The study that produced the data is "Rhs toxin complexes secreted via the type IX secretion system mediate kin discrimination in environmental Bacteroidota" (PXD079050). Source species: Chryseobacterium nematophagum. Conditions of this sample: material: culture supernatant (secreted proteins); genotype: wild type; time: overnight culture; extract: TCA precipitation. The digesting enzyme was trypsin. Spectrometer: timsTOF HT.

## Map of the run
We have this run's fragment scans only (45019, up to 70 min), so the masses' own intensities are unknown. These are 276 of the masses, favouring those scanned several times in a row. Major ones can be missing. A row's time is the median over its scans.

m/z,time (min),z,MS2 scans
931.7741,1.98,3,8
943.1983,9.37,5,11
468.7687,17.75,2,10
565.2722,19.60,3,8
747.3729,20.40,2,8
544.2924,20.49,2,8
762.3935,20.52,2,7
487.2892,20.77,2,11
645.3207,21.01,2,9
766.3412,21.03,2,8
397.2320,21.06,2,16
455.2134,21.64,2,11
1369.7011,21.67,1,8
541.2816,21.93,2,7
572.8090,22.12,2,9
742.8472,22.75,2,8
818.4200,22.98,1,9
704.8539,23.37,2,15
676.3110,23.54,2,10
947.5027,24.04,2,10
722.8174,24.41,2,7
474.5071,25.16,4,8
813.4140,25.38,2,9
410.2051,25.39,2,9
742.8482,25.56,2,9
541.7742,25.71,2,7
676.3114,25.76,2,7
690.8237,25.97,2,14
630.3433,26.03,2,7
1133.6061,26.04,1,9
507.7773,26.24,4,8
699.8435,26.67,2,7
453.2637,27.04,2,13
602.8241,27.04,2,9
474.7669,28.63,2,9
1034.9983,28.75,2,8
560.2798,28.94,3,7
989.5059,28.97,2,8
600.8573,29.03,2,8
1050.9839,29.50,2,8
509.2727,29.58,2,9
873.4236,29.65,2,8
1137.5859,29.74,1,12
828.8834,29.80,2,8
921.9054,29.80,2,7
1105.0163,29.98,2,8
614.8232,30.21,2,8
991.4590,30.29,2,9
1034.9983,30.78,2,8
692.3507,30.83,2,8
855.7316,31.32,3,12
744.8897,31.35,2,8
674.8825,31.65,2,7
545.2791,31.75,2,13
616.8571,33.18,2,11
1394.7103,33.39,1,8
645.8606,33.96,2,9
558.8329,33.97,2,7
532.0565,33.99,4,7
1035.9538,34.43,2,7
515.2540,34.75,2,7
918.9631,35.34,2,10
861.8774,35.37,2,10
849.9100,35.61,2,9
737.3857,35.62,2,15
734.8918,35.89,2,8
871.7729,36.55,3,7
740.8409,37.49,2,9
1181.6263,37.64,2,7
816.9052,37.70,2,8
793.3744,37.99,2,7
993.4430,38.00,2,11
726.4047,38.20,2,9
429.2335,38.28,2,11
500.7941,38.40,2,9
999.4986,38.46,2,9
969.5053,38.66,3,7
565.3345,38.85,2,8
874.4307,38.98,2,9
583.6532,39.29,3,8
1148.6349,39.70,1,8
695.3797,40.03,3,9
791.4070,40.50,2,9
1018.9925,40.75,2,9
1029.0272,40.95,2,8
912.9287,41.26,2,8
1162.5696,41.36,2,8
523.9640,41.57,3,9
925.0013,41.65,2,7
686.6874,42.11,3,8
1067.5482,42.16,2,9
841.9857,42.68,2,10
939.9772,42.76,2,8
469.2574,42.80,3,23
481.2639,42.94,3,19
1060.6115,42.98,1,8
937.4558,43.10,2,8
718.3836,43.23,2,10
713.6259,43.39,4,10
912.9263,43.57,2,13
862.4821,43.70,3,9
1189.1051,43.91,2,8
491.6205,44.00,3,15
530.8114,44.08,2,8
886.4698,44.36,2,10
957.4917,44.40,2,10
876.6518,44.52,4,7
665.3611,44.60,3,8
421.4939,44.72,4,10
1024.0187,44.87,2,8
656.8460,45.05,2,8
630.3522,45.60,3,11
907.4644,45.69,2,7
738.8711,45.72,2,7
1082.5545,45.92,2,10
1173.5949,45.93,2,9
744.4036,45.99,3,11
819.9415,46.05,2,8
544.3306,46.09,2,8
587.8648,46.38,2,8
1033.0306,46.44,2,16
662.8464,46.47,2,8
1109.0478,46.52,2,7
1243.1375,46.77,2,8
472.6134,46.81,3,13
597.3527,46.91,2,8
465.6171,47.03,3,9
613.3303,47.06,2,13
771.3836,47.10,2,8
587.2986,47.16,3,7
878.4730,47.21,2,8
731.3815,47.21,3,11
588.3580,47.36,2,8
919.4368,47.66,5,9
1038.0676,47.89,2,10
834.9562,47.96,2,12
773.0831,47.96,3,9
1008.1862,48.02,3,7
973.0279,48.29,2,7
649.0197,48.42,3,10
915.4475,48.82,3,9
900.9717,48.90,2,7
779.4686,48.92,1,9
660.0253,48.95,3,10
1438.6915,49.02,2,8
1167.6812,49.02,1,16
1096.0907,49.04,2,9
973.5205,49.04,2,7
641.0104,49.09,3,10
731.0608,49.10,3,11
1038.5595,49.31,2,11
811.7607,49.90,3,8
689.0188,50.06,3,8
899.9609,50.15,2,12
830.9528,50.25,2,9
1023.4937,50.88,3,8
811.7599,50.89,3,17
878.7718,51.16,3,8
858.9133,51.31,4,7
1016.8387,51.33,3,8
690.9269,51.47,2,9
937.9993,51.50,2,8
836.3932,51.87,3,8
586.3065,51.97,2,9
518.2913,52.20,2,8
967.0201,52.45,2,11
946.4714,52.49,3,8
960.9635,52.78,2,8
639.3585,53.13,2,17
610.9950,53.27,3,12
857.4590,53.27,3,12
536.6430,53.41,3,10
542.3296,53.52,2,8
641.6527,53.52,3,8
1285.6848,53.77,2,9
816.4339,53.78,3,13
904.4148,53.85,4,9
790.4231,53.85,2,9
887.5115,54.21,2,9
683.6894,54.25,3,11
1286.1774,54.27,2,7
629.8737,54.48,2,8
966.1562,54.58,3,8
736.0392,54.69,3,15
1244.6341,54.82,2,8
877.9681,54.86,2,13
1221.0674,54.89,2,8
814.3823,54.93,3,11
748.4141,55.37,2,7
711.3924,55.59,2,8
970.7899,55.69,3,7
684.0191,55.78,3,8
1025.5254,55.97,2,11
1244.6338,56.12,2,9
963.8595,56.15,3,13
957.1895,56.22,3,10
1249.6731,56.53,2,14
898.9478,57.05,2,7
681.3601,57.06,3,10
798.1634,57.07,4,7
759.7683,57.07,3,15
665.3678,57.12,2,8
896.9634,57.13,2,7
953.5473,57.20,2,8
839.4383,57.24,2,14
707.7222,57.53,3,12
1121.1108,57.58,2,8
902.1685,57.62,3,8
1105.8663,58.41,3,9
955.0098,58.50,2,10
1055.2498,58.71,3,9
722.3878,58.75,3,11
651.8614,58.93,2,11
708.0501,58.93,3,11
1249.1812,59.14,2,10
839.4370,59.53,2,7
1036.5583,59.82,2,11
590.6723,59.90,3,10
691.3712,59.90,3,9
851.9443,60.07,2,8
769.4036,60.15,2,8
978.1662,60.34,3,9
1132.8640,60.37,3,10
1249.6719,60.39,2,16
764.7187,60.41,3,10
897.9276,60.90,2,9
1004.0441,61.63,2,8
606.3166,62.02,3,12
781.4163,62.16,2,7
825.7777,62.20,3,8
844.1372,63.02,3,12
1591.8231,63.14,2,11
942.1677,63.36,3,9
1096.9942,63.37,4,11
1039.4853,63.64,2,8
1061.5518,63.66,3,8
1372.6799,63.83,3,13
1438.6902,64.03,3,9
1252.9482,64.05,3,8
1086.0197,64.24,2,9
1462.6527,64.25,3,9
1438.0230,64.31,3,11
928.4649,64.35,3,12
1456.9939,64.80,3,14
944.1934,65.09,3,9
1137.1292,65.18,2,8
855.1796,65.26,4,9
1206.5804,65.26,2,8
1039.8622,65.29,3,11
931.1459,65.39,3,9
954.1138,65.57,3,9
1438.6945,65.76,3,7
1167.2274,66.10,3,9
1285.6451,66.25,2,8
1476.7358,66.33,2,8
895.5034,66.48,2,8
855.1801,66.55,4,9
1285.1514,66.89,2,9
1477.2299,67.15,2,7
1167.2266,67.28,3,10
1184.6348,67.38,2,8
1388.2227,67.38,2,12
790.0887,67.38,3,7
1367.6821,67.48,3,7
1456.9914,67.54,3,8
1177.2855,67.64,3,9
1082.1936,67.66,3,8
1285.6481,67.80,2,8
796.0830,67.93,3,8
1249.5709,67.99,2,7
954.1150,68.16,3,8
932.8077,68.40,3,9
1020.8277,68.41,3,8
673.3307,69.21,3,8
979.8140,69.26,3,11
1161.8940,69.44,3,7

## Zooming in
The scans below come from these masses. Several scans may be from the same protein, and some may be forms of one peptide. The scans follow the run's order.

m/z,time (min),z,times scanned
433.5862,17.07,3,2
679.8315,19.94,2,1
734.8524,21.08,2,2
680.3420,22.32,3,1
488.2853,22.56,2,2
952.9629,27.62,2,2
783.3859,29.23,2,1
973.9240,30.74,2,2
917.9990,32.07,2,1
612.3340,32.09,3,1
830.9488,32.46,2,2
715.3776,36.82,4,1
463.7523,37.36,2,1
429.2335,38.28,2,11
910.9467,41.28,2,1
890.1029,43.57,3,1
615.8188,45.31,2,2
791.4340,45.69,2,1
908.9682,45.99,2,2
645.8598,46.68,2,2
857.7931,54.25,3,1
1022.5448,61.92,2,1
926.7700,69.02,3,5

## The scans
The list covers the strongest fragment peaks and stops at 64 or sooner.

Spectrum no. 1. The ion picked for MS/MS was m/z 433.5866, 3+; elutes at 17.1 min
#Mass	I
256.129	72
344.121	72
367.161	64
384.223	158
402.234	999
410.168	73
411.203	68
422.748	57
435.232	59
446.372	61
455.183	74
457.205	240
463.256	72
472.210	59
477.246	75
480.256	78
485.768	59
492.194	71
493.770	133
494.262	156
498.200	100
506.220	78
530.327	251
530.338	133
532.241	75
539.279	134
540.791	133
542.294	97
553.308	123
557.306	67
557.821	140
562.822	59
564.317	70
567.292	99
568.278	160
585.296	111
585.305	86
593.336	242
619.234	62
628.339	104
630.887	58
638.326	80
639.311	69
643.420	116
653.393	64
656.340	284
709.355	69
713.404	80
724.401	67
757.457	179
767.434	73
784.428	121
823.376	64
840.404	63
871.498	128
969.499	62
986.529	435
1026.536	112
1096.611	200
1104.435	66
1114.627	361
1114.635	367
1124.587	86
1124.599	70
Peptide call: LAKDNNLKPGTK - 99%
Labelled peaks:
ion	m/z
y4	402.234
y5	530.327
y6	643.420
y7	757.457
y8	871.498
y9	986.529
y9++	493.770
y10	1114.627
y10++	557.821
y11++	593.336
b5	542.294
b6	656.340
y4-H2O	384.223
y9-NH3	969.499
y10-H2O	1096.611
b6-H2O	638.326
b6-NH3	639.311
internal PGT	256.129
internal DNN	344.121
internal DNNL	457.205

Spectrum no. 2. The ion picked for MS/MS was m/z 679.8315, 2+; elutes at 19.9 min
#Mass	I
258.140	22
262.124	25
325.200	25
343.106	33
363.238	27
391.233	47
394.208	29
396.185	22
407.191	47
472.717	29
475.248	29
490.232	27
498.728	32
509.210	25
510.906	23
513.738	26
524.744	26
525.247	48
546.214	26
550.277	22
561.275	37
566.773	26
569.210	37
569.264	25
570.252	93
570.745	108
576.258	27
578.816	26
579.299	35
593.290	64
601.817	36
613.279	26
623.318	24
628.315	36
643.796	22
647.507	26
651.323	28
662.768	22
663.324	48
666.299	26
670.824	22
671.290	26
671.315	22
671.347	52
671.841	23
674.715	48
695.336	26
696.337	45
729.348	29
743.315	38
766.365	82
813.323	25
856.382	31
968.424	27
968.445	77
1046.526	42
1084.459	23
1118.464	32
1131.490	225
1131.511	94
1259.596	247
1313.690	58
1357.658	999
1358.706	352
Peptide call: VKYSDAYGEAQK - 99%
Labelled peaks:
ion	m/z
y4	475.248
y6	695.336
y7	766.365
y9	968.424
y10	1131.490
y11	1259.596
b3	391.233
b5	593.290
b5-NH3	576.258
a3	363.238
p-H2O++	670.824
p-NH3++	671.315

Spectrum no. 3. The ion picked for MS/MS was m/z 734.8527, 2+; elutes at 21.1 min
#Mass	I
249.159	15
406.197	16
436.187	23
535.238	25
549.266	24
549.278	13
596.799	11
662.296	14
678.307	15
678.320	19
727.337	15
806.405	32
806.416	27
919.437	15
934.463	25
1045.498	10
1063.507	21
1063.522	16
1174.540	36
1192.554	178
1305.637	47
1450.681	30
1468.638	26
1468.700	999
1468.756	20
Peptide call: YIEEQKEIC(+57.02)EK - 99%
Labelled peaks:
ion	m/z
y3	436.187
y4	549.266
y5	678.307
y6	806.405
y7	934.463
y8	1063.507
y9	1192.554
y10	1305.637
b3	406.197
b4	535.238
y8-H2O	1045.498
y9-H2O	1174.540
a2	249.159
p	1468.700

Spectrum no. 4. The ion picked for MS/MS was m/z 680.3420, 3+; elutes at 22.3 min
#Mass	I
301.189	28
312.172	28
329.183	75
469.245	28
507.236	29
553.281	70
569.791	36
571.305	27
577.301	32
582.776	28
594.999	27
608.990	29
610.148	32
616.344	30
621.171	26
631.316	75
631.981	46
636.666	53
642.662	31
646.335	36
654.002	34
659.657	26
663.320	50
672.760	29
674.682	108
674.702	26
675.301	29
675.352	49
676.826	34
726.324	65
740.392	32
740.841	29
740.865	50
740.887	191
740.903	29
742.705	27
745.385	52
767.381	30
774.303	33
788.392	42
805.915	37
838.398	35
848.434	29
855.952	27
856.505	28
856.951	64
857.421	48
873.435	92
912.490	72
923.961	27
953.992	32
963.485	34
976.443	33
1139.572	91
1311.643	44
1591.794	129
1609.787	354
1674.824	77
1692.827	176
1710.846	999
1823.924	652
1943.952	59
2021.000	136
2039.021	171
Peptide call: NTITEGIGDHKQENNQIK - 90%
Labelled peaks:
ion	m/z
y5	616.344
y6	745.385
y7	873.435
y13++	740.887
y14	1609.787
y15	1710.846
y16	1823.924
b3	329.183
y14-H2O	1591.794
y15-H2O	1692.827
y17-H2O++	953.992
a3	301.189
p	2039.021

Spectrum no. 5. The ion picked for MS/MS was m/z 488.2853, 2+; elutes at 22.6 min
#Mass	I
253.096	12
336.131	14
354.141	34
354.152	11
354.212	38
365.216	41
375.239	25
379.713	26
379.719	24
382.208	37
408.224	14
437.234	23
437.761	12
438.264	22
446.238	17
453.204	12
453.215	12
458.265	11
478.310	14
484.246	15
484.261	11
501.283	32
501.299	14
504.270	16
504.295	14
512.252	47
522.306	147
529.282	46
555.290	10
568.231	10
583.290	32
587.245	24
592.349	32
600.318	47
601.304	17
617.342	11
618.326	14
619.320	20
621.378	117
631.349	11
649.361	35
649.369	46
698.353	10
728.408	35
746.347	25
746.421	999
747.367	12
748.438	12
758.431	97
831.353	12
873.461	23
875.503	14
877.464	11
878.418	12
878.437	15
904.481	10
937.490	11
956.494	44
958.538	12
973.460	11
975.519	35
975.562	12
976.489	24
Peptide call: TKPGNLFAK - 99%
Labelled peaks:
ion	m/z
y3	365.216
y4	478.310
y5	592.349
y6	649.369
y7	746.421
y8++	437.761
b7	758.431
b7++	379.713
p	975.562
internal PGNL	382.208
internal NLFA	446.238
internal PGNLF	529.282
internal PGNLFA	600.318

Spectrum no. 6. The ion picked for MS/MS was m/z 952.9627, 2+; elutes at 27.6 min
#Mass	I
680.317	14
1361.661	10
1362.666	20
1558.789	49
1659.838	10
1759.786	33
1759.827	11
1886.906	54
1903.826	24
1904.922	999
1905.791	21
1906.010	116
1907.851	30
Peptide call: MNTPVHTENQAGTYTLK - 90%
Labelled peaks:
ion	m/z
y12	1362.666
y14	1558.789
y15	1659.838
b6	680.317
p	1904.922

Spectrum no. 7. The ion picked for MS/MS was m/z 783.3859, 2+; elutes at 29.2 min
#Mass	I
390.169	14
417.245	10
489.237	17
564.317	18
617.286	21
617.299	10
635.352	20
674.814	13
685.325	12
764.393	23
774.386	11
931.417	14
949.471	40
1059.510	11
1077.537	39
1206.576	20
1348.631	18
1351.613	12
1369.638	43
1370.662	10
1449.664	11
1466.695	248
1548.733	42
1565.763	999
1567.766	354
Peptide call: VPYEQGQEAFQAAK - 99%
Labelled peaks:
ion	m/z
y4	417.245
y5	564.317
y6	635.352
y7	764.393
y9	949.471
y10	1077.537
y11	1206.576
y12	1369.638
y12++	685.325
y13	1466.695
b4	489.237
b5	617.299
b8	931.417
b12	1348.631
y10-H2O	1059.510
y12-H2O	1351.613
y13-NH3	1449.664
p-H2O++	774.386
p	1565.763
internal PYE	390.169

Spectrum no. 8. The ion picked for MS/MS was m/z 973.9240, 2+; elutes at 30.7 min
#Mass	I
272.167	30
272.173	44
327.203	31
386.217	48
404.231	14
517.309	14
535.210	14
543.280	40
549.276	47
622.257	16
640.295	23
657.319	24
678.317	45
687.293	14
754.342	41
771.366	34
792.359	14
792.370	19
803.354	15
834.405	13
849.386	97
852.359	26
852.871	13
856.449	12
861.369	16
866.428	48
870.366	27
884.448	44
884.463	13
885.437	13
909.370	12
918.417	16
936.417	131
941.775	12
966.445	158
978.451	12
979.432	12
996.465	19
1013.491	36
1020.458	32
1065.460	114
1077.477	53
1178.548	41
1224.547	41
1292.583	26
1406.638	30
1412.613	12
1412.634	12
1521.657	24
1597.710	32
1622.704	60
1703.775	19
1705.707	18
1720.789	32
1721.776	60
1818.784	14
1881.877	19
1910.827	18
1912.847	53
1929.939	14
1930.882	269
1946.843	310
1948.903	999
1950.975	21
Peptide call: GYENASTFGGESDDITQR - 90%
Labelled peaks:
ion	m/z
y3	404.231
y4	517.309
y7	834.405
y9	1020.458
y10	1077.477
y11	1224.547
y13	1412.634
y15	1597.710
b5	535.210
b6	622.257
b8	870.366
y3-H2O	386.217
y17-H2O++	936.417
b8-H2O	852.359
b9-H2O	909.370
p	1946.843
Looks chimeric with: INVTNNNLESGNEYNPR/2 at m/z 974.46, with y2 272.173, b3 327.203, y4 549.276, y5 678.317, y6 792.359, y7 849.386, y9 1065.460, y10 1178.548, y11 1292.583, y12 1406.638, y15 1720.789

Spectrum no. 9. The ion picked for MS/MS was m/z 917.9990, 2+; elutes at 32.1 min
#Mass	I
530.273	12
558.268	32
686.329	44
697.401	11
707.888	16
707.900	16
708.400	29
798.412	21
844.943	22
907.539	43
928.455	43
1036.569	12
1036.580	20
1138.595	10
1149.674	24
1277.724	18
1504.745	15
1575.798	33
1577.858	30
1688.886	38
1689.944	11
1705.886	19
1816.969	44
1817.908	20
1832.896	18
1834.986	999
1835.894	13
Peptide call: GSIYHQLEPLGTAHAIK - 99%
Labelled peaks:
ion	m/z
y7	697.401
y9	907.539
y10	1036.580
y11	1149.674
y12	1277.724
y13++	707.888
y14	1577.858
b5	558.268
b6	686.329
b8	928.455
b10	1138.595
b14	1504.745
b15	1575.798
b16	1688.886
b16++	844.943
a5	530.273
p	1834.986

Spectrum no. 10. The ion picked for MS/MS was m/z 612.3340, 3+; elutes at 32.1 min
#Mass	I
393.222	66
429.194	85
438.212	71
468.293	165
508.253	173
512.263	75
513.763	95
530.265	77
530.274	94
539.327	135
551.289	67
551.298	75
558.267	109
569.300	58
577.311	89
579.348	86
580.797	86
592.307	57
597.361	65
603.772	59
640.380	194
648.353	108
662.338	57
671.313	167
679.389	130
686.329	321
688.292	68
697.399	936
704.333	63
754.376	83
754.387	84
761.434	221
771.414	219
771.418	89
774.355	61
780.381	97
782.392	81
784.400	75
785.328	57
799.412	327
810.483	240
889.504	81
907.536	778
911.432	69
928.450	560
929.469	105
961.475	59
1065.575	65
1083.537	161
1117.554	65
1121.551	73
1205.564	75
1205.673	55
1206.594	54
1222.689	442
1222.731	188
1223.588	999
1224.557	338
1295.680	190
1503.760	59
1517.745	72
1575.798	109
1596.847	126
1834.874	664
Same neutral mass as scan 9, in a different charge state and at about the same time. Shared peaks include that scan's b5, b6, b8, b15, y7 and y9.
Peptide call: GSIYHQLEPLGTAHAIK - 99%
Labelled peaks:
ion	m/z
y4	468.293
y5	539.327
y6	640.380
y7	697.399
y8	810.483
y9	907.536
b5	558.267
b6	686.329
b7	799.412
b8	928.450
b15	1575.798
y7-H2O	679.389
b7-NH3	782.392
b8-NH3	911.432
b10-NH3	1121.551
a5	530.274
a7	771.414
internal AHAI	393.222
internal HQLE	508.253
internal PLGTAH	577.311

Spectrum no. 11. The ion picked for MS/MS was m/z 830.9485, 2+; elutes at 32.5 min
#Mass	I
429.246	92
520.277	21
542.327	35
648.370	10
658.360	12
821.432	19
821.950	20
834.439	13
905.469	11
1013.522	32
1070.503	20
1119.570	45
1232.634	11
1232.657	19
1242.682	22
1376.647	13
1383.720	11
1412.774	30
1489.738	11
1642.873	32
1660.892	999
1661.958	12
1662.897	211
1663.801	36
Peptide call: FTGLTKGEAVDIPGQK - 99%
Labelled peaks:
ion	m/z
y4	429.246
y5	542.327
y10	1013.522
y12	1242.682
y14	1412.774
b5	520.277
b6	648.370
b8	834.439
b9	905.469
b11	1119.570
b12	1232.657
p-H2O++	821.950
p	1660.892

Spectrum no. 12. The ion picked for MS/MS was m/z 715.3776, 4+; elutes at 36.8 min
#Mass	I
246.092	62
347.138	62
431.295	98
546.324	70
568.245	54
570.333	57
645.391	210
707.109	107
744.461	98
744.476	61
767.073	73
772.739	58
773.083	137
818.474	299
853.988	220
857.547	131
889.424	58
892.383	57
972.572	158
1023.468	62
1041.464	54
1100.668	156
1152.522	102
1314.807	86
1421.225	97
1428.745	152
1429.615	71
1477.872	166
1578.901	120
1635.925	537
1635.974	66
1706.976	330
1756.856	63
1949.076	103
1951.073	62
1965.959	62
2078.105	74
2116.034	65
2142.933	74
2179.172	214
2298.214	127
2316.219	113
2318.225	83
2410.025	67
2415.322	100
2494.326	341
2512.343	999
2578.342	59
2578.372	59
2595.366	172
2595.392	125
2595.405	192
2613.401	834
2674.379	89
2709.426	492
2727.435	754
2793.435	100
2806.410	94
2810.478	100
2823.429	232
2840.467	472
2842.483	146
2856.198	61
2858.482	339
Against scan 6, this peptide measures about 953.57 Da heavier. Moved by the same mass: that scan's y12 to 2316.219 (y21 here), y14 to 2512.343 (y23 here), y15 to 2613.401 (y24 here).
Peptide call: MNTPVHTENQAGTYTLKDIVVDGVKK - 99%
Labelled peaks:
ion	m/z
y4	431.295
y5	546.324
y6	645.391
y7	744.461
y8	857.547
y9	972.572
y10	1100.668
y12	1314.807
y13	1477.872
y14	1578.901
y15	1635.925
y15++	818.474
y16	1706.976
y16++	853.988
y18	1949.076
y19	2078.105
y20	2179.172
y21	2316.219
y21+++	772.739
y22	2415.322
y23	2512.343
y24	2613.401
y25	2727.435
b2	246.092
b3	347.138
b10	1152.522
y21-H2O	2298.214
y23-H2O	2494.326
y24-H2O	2595.366
y25-H2O	2709.426
b8-H2O	892.383
b10-NH3++	568.245
p	2858.482

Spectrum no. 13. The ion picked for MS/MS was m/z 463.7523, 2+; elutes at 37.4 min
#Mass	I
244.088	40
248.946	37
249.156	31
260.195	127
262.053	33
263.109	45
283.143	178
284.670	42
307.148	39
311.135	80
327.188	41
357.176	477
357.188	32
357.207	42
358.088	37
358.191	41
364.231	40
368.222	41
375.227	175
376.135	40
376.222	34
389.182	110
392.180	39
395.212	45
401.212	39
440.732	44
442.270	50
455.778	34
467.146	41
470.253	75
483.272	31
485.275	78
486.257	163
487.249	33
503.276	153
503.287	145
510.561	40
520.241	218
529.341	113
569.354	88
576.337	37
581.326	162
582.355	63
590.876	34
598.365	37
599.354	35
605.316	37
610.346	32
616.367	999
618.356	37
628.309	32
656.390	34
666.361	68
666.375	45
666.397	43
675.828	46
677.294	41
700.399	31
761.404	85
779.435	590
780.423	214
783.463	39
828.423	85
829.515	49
Peptide call: FYLQDLK - 98%
Labelled peaks:
ion	m/z
y2	260.195
y3	375.227
y4	503.287
y5	616.367
y6	779.435
b2	311.135
y3-H2O	357.207
y3-NH3	358.191
y4-H2O	485.275
y4-NH3	486.257
y5-H2O	598.365
a2	283.143
internal LQD	357.176
internal YLQD	520.241

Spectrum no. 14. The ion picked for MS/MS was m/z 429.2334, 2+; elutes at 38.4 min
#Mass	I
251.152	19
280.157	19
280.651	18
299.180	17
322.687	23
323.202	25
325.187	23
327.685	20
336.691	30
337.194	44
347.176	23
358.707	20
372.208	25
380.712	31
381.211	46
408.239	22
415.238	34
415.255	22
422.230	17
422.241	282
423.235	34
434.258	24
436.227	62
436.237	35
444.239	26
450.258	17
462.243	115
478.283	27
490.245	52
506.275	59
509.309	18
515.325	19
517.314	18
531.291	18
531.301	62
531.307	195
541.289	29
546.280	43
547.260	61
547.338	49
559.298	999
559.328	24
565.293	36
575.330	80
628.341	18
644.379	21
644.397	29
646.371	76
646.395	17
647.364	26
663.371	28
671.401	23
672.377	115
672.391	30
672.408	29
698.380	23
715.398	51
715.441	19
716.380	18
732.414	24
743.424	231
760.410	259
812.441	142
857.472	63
Peptide call: NAIHKM(+15.99)K - 80%
Labelled peaks:
ion	m/z
y3	422.241
y4	559.298
y4++	280.157
y5	672.391
y5++	336.691
y6	743.424
y6++	372.208
b4	436.227
y4-H2O	541.289
b6-H2O++	347.176

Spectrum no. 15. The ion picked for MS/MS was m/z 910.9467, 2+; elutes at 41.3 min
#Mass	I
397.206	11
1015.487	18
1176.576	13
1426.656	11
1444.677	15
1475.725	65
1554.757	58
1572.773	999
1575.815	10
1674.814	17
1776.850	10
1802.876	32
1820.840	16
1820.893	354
Peptide call: FTPPYSLFNNKDYSK - 90%
Labelled peaks:
ion	m/z
y3	397.206
y8	1015.487
y12	1475.725
y13	1572.773
y13-H2O	1554.757
p	1820.893

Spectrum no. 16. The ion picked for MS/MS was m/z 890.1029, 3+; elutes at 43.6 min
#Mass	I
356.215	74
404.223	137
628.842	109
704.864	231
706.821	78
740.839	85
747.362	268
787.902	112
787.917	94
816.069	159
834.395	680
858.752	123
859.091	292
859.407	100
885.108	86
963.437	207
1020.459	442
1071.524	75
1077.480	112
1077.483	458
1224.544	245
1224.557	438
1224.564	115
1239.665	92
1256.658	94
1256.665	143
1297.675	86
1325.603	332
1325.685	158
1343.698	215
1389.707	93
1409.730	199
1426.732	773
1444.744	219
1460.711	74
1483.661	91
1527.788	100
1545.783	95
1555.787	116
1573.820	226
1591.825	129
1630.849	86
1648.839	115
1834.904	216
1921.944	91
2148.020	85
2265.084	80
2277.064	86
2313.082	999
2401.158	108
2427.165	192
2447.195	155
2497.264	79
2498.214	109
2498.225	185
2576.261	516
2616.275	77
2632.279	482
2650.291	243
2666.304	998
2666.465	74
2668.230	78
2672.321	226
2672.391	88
Against scan 8, the neutral mass is about 721.45 Da heavier. Recurring here: that scan's y3, y7, y9, y10 and y11. Shifted by that mass: scan 8's b5 to 1256.665 (b11 here), b6 to 1343.698 (b12 here), b8 to 1591.825 (b14 here).
Peptide call: ELIPLRGYENASTFGGESDDITQR - 90%
Labelled peaks:
ion	m/z
y3	404.223
y6	747.362
y7	834.395
y8	963.437
y9	1020.459
y10	1077.480
y11	1224.544
y12	1325.603
y13++	706.821
y14	1483.661
y21	2313.082
b3	356.215
b11	1256.665
b11++	628.842
b12	1343.698
b13	1444.744
b14	1591.825
b15	1648.839
b17	1834.904
b18	1921.944
b21	2265.084
b12-H2O	1325.685
b13-H2O	1426.732
b14-H2O	1573.820
b14-NH3++	787.902
b15-H2O	1630.849

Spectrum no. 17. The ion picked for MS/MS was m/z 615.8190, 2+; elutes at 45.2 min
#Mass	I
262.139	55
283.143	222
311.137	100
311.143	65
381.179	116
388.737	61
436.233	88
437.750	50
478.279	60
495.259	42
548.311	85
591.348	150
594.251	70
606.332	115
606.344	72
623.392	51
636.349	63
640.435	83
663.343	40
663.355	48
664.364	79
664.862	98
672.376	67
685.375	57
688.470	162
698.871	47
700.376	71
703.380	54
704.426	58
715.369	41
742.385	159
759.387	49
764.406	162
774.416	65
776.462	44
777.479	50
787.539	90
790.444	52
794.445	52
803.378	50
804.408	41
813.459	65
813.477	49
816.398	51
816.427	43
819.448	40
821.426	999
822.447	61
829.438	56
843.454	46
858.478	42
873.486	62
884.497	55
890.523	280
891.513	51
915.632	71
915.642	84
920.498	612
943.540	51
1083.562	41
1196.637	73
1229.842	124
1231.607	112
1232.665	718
Peptide call: FYVGGTGLFGGR - 99%
Labelled peaks:
ion	m/z
y4	436.233
y6	606.332
y8	764.406
y9	821.426
y10	920.498
y11	1083.562
b2	311.137
y9-NH3	804.408
a2	283.143

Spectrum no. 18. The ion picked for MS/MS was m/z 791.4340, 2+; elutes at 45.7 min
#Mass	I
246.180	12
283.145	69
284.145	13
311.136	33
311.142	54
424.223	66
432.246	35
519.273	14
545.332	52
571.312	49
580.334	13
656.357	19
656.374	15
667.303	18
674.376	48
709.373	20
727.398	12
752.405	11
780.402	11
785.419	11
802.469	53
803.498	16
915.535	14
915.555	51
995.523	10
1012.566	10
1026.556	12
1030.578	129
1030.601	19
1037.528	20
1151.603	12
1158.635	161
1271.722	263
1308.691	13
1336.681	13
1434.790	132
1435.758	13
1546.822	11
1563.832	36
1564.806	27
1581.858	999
Against scan 13, this peptide measures about 655.36 Da heavier. The peaks in common include scan 13's b2. Moved by the same mass: scan 13's y2 to 915.555 (y8 here), y3 to 1030.578 (y9 here), y4 to 1158.635 (y10 here), y5 to 1271.722 (y11 here), y6 to 1434.790 (y12 here).
Peptide call: FYLQDLKELGEVK - 99%
Labelled peaks:
ion	m/z
y2	246.180
y4	432.246
y5	545.332
y6	674.376
y7	802.469
y8	915.555
y9	1030.578
y10	1158.635
y11	1271.722
y12	1434.790
b2	311.142
b3	424.223
b5	667.303
b6	780.402
b8	1037.528
b8++	519.273
b11	1336.681
b12	1435.758
y6-H2O	656.357
y9-H2O	1012.566
y10-NH3++	571.312
b12-H2O++	709.373
a2	283.145
a6	752.405
a11	1308.691
p	1581.858

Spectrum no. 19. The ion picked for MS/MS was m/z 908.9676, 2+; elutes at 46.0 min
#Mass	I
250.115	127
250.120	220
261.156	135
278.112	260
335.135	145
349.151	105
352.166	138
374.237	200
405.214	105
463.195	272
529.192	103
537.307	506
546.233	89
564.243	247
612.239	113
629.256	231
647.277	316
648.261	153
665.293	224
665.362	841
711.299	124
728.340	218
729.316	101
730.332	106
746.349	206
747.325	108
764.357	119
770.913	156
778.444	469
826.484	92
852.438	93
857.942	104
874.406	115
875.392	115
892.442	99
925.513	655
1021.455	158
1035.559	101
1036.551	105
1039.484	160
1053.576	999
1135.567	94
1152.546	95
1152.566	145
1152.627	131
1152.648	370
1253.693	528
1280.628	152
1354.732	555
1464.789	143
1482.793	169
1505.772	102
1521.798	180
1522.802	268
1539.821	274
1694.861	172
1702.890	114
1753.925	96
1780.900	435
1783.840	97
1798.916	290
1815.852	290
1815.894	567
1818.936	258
Peptide call: NYGQTTVQFIQYINK - 99%
Labelled peaks:
ion	m/z
y2	261.156
y3	374.237
y4	537.307
y5	665.362
y6	778.444
y7	925.513
y8	1053.576
y9	1152.648
y10	1253.693
y11	1354.732
y12	1482.793
y13	1539.821
y14	1702.890
b2	278.112
b3	335.135
b4	463.195
b5	564.243
b6	665.293
b7	764.357
b9	1039.484
b10	1152.566
b11	1280.628
y8-NH3	1036.551
y12-H2O	1464.789
y13-H2O	1521.798
y13-NH3	1522.802
b5-H2O	546.233
b6-H2O	647.277
b6-NH3	648.261
b7-H2O	746.349
b7-NH3	747.325
b8-H2O	874.406
b8-NH3	875.392
a2	250.120
internal YGQ	349.151
internal IQY	405.214

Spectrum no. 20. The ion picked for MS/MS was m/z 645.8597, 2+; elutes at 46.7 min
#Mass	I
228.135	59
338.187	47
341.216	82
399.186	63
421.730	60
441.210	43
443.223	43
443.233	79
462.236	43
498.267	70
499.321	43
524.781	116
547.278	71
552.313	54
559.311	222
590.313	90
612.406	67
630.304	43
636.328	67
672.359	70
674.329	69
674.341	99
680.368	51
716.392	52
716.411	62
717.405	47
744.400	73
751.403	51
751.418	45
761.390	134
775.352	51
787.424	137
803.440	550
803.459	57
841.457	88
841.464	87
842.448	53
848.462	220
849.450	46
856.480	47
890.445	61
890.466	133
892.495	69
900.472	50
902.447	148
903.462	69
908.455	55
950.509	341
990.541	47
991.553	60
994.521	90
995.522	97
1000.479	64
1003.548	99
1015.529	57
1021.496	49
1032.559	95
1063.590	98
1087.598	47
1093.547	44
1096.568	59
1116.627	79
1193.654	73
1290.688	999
Peptide call: LNIFSASVGLNR - 90%
Labelled peaks:
ion	m/z
y7	716.411
y8	803.440
y9	950.509
y10	1063.590
b2	228.135
b3	341.216

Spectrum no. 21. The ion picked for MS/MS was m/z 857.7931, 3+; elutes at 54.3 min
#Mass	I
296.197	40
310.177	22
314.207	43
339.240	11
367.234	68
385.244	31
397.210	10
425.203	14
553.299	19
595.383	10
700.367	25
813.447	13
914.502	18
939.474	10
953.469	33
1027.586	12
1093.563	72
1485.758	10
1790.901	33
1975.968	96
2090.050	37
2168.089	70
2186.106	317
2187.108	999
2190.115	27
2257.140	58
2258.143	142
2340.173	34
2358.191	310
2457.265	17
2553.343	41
Peptide call: unidentified
Part of the spectrum fits: LVTAPLANGTFNTQDLTLFKDYK/3 at m/z 857.46, with y2 310.177, b3 314.207, b4 385.244, y3 425.203, y4 553.299, b6 595.383, y5 700.367, y6 813.447, y7 914.502, y8 1027.586, y12 1485.758, y15 1790.901, y17 1975.968, y19 2186.106, y20 2257.140, y21 2358.191, y22 2457.265

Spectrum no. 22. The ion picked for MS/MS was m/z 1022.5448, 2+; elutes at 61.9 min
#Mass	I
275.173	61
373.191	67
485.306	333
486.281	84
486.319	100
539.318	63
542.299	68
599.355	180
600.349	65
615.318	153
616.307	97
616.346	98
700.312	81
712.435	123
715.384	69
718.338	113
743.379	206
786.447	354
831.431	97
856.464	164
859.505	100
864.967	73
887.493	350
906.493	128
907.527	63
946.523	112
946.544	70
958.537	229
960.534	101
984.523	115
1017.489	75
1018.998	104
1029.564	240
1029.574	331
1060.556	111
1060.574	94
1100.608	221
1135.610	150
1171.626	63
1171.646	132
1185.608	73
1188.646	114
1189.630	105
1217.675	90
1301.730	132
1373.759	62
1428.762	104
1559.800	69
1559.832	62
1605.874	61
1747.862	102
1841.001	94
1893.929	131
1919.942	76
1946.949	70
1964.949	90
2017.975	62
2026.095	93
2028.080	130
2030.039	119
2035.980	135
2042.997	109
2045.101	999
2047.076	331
Peptide call: AMLGLEGALQNSFLNPLQK - 99%
Labelled peaks:
ion	m/z
y2	275.173
y4	485.306
y5	599.355
y6	712.435
y7	859.505
y8	946.544
y9	1060.574
y10	1188.646
y11	1301.730
y13++	715.384
y16++	864.967
b4	373.191
b5	486.281
b6	615.318
b8	743.379
b9	856.464
b10	984.523
b12	1185.608
b15	1559.800
y10-NH3	1171.626

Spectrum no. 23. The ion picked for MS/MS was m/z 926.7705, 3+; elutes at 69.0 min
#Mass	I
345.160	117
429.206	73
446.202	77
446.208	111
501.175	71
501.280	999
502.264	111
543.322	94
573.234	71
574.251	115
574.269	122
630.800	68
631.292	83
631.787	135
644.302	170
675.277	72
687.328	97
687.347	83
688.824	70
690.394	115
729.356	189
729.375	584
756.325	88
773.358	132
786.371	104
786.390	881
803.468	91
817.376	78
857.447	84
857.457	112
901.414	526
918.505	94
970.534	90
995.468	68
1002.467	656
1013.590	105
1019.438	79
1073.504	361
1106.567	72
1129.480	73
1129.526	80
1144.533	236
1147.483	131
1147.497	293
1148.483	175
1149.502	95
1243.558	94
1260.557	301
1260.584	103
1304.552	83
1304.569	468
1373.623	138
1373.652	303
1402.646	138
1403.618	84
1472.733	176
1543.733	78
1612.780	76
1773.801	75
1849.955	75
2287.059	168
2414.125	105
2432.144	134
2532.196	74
Peptide call: FTYKPNFMVGFDALNFGASFFSDR - 55%
Labelled peaks:
ion	m/z
y10	1147.497
y10++	574.269
y11	1260.584
y11++	630.800
y10-H2O	1129.526
y11-NH3	1243.558
y15-NH3++	817.376
b18-NH3++	1002.467
Looks chimeric with: NMVTGAAQMDGAILVC(+57.02)AATDGPMPQTR/3 at m/z 926.10, with b3 345.160, b4 446.208, y4 501.280, y6 729.375, b8 773.358, y7 786.390, y8 901.414, y10 1073.504, b12 1147.483, y12 1304.569, b14 1373.652, b15 1472.733, y24 2432.144

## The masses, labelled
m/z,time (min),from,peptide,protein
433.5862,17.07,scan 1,LAKDNNLKPGTK,bamA
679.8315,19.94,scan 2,VKYSDAYGEAQK,bamA
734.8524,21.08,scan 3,YIEEQKEIC(+57.02)EK,Imm33-like domain-containing protein (A0A3M7LDY5)
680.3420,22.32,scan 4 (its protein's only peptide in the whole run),NTITEGIGDHKQENNQIK,Uncharacterized protein (A0A3M7L698) (rests on one peptide)
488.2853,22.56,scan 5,TKPGNLFAK,bamA
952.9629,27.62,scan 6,MNTPVHTENQAGTYTLK,bamA
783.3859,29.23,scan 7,VPYEQGQEAFQAAK,S9 family peptidase (A0A3M7LCC1)
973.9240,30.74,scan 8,GYENASTFGGESDDITQR,bamA
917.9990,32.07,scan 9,GSIYHQLEPLGTAHAIK,Nucleotidyltransferase (A0A3M7LEE5)
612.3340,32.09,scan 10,GSIYHQLEPLGTAHAIK,Nucleotidyltransferase (A0A3M7LEE5)
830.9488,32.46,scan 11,FTGLTKGEAVDIPGQK,bamA
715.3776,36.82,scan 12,MNTPVHTENQAGTYTLKDIVVDGVKK,bamA
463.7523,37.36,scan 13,FYLQDLK,bamA
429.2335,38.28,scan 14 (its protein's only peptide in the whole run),NAIHKM(+15.99)K (uncertain),"Uncharacterized protein (A0A3M7TLQ4), if the peptide is right (rests on one peptide)"
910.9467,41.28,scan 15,FTPPYSLFNNKDYSK,bamA
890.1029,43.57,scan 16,ELIPLRGYENASTFGGESDDITQR,bamA
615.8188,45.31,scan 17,FYVGGTGLFGGR,bamA
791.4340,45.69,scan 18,FYLQDLKELGEVK,bamA
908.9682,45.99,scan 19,NYGQTTVQFIQYINK,Uncharacterized protein (A0A3M7TH98)
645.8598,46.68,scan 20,LNIFSASVGLNR,bamA
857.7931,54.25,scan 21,unknown,-
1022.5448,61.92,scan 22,AMLGLEGALQNSFLNPLQK,Carboxymuconolactone decarboxylase family protein (A0A3M7LA27)
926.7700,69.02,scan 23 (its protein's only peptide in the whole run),FTYKPNFMVGFDALNFGASFFSDR (uncertain),"DUF3575 domain-containing protein (A0A3M7L662), if the peptide is right (rests on one peptide)"

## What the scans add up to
- Scans 1, 2, 5, 6, 8, 11, 12, 13, 15, 16, 17, 18 and 20: 13 peptides of Outer membrane protein assembly factor BamA (bamA, A0A3M7LES7). These scans cover residues 29-54, 63-78, 111-123, 137-148, 408-416, 547-570, 642-656, 711-722 and 727-750 of its 846 residues.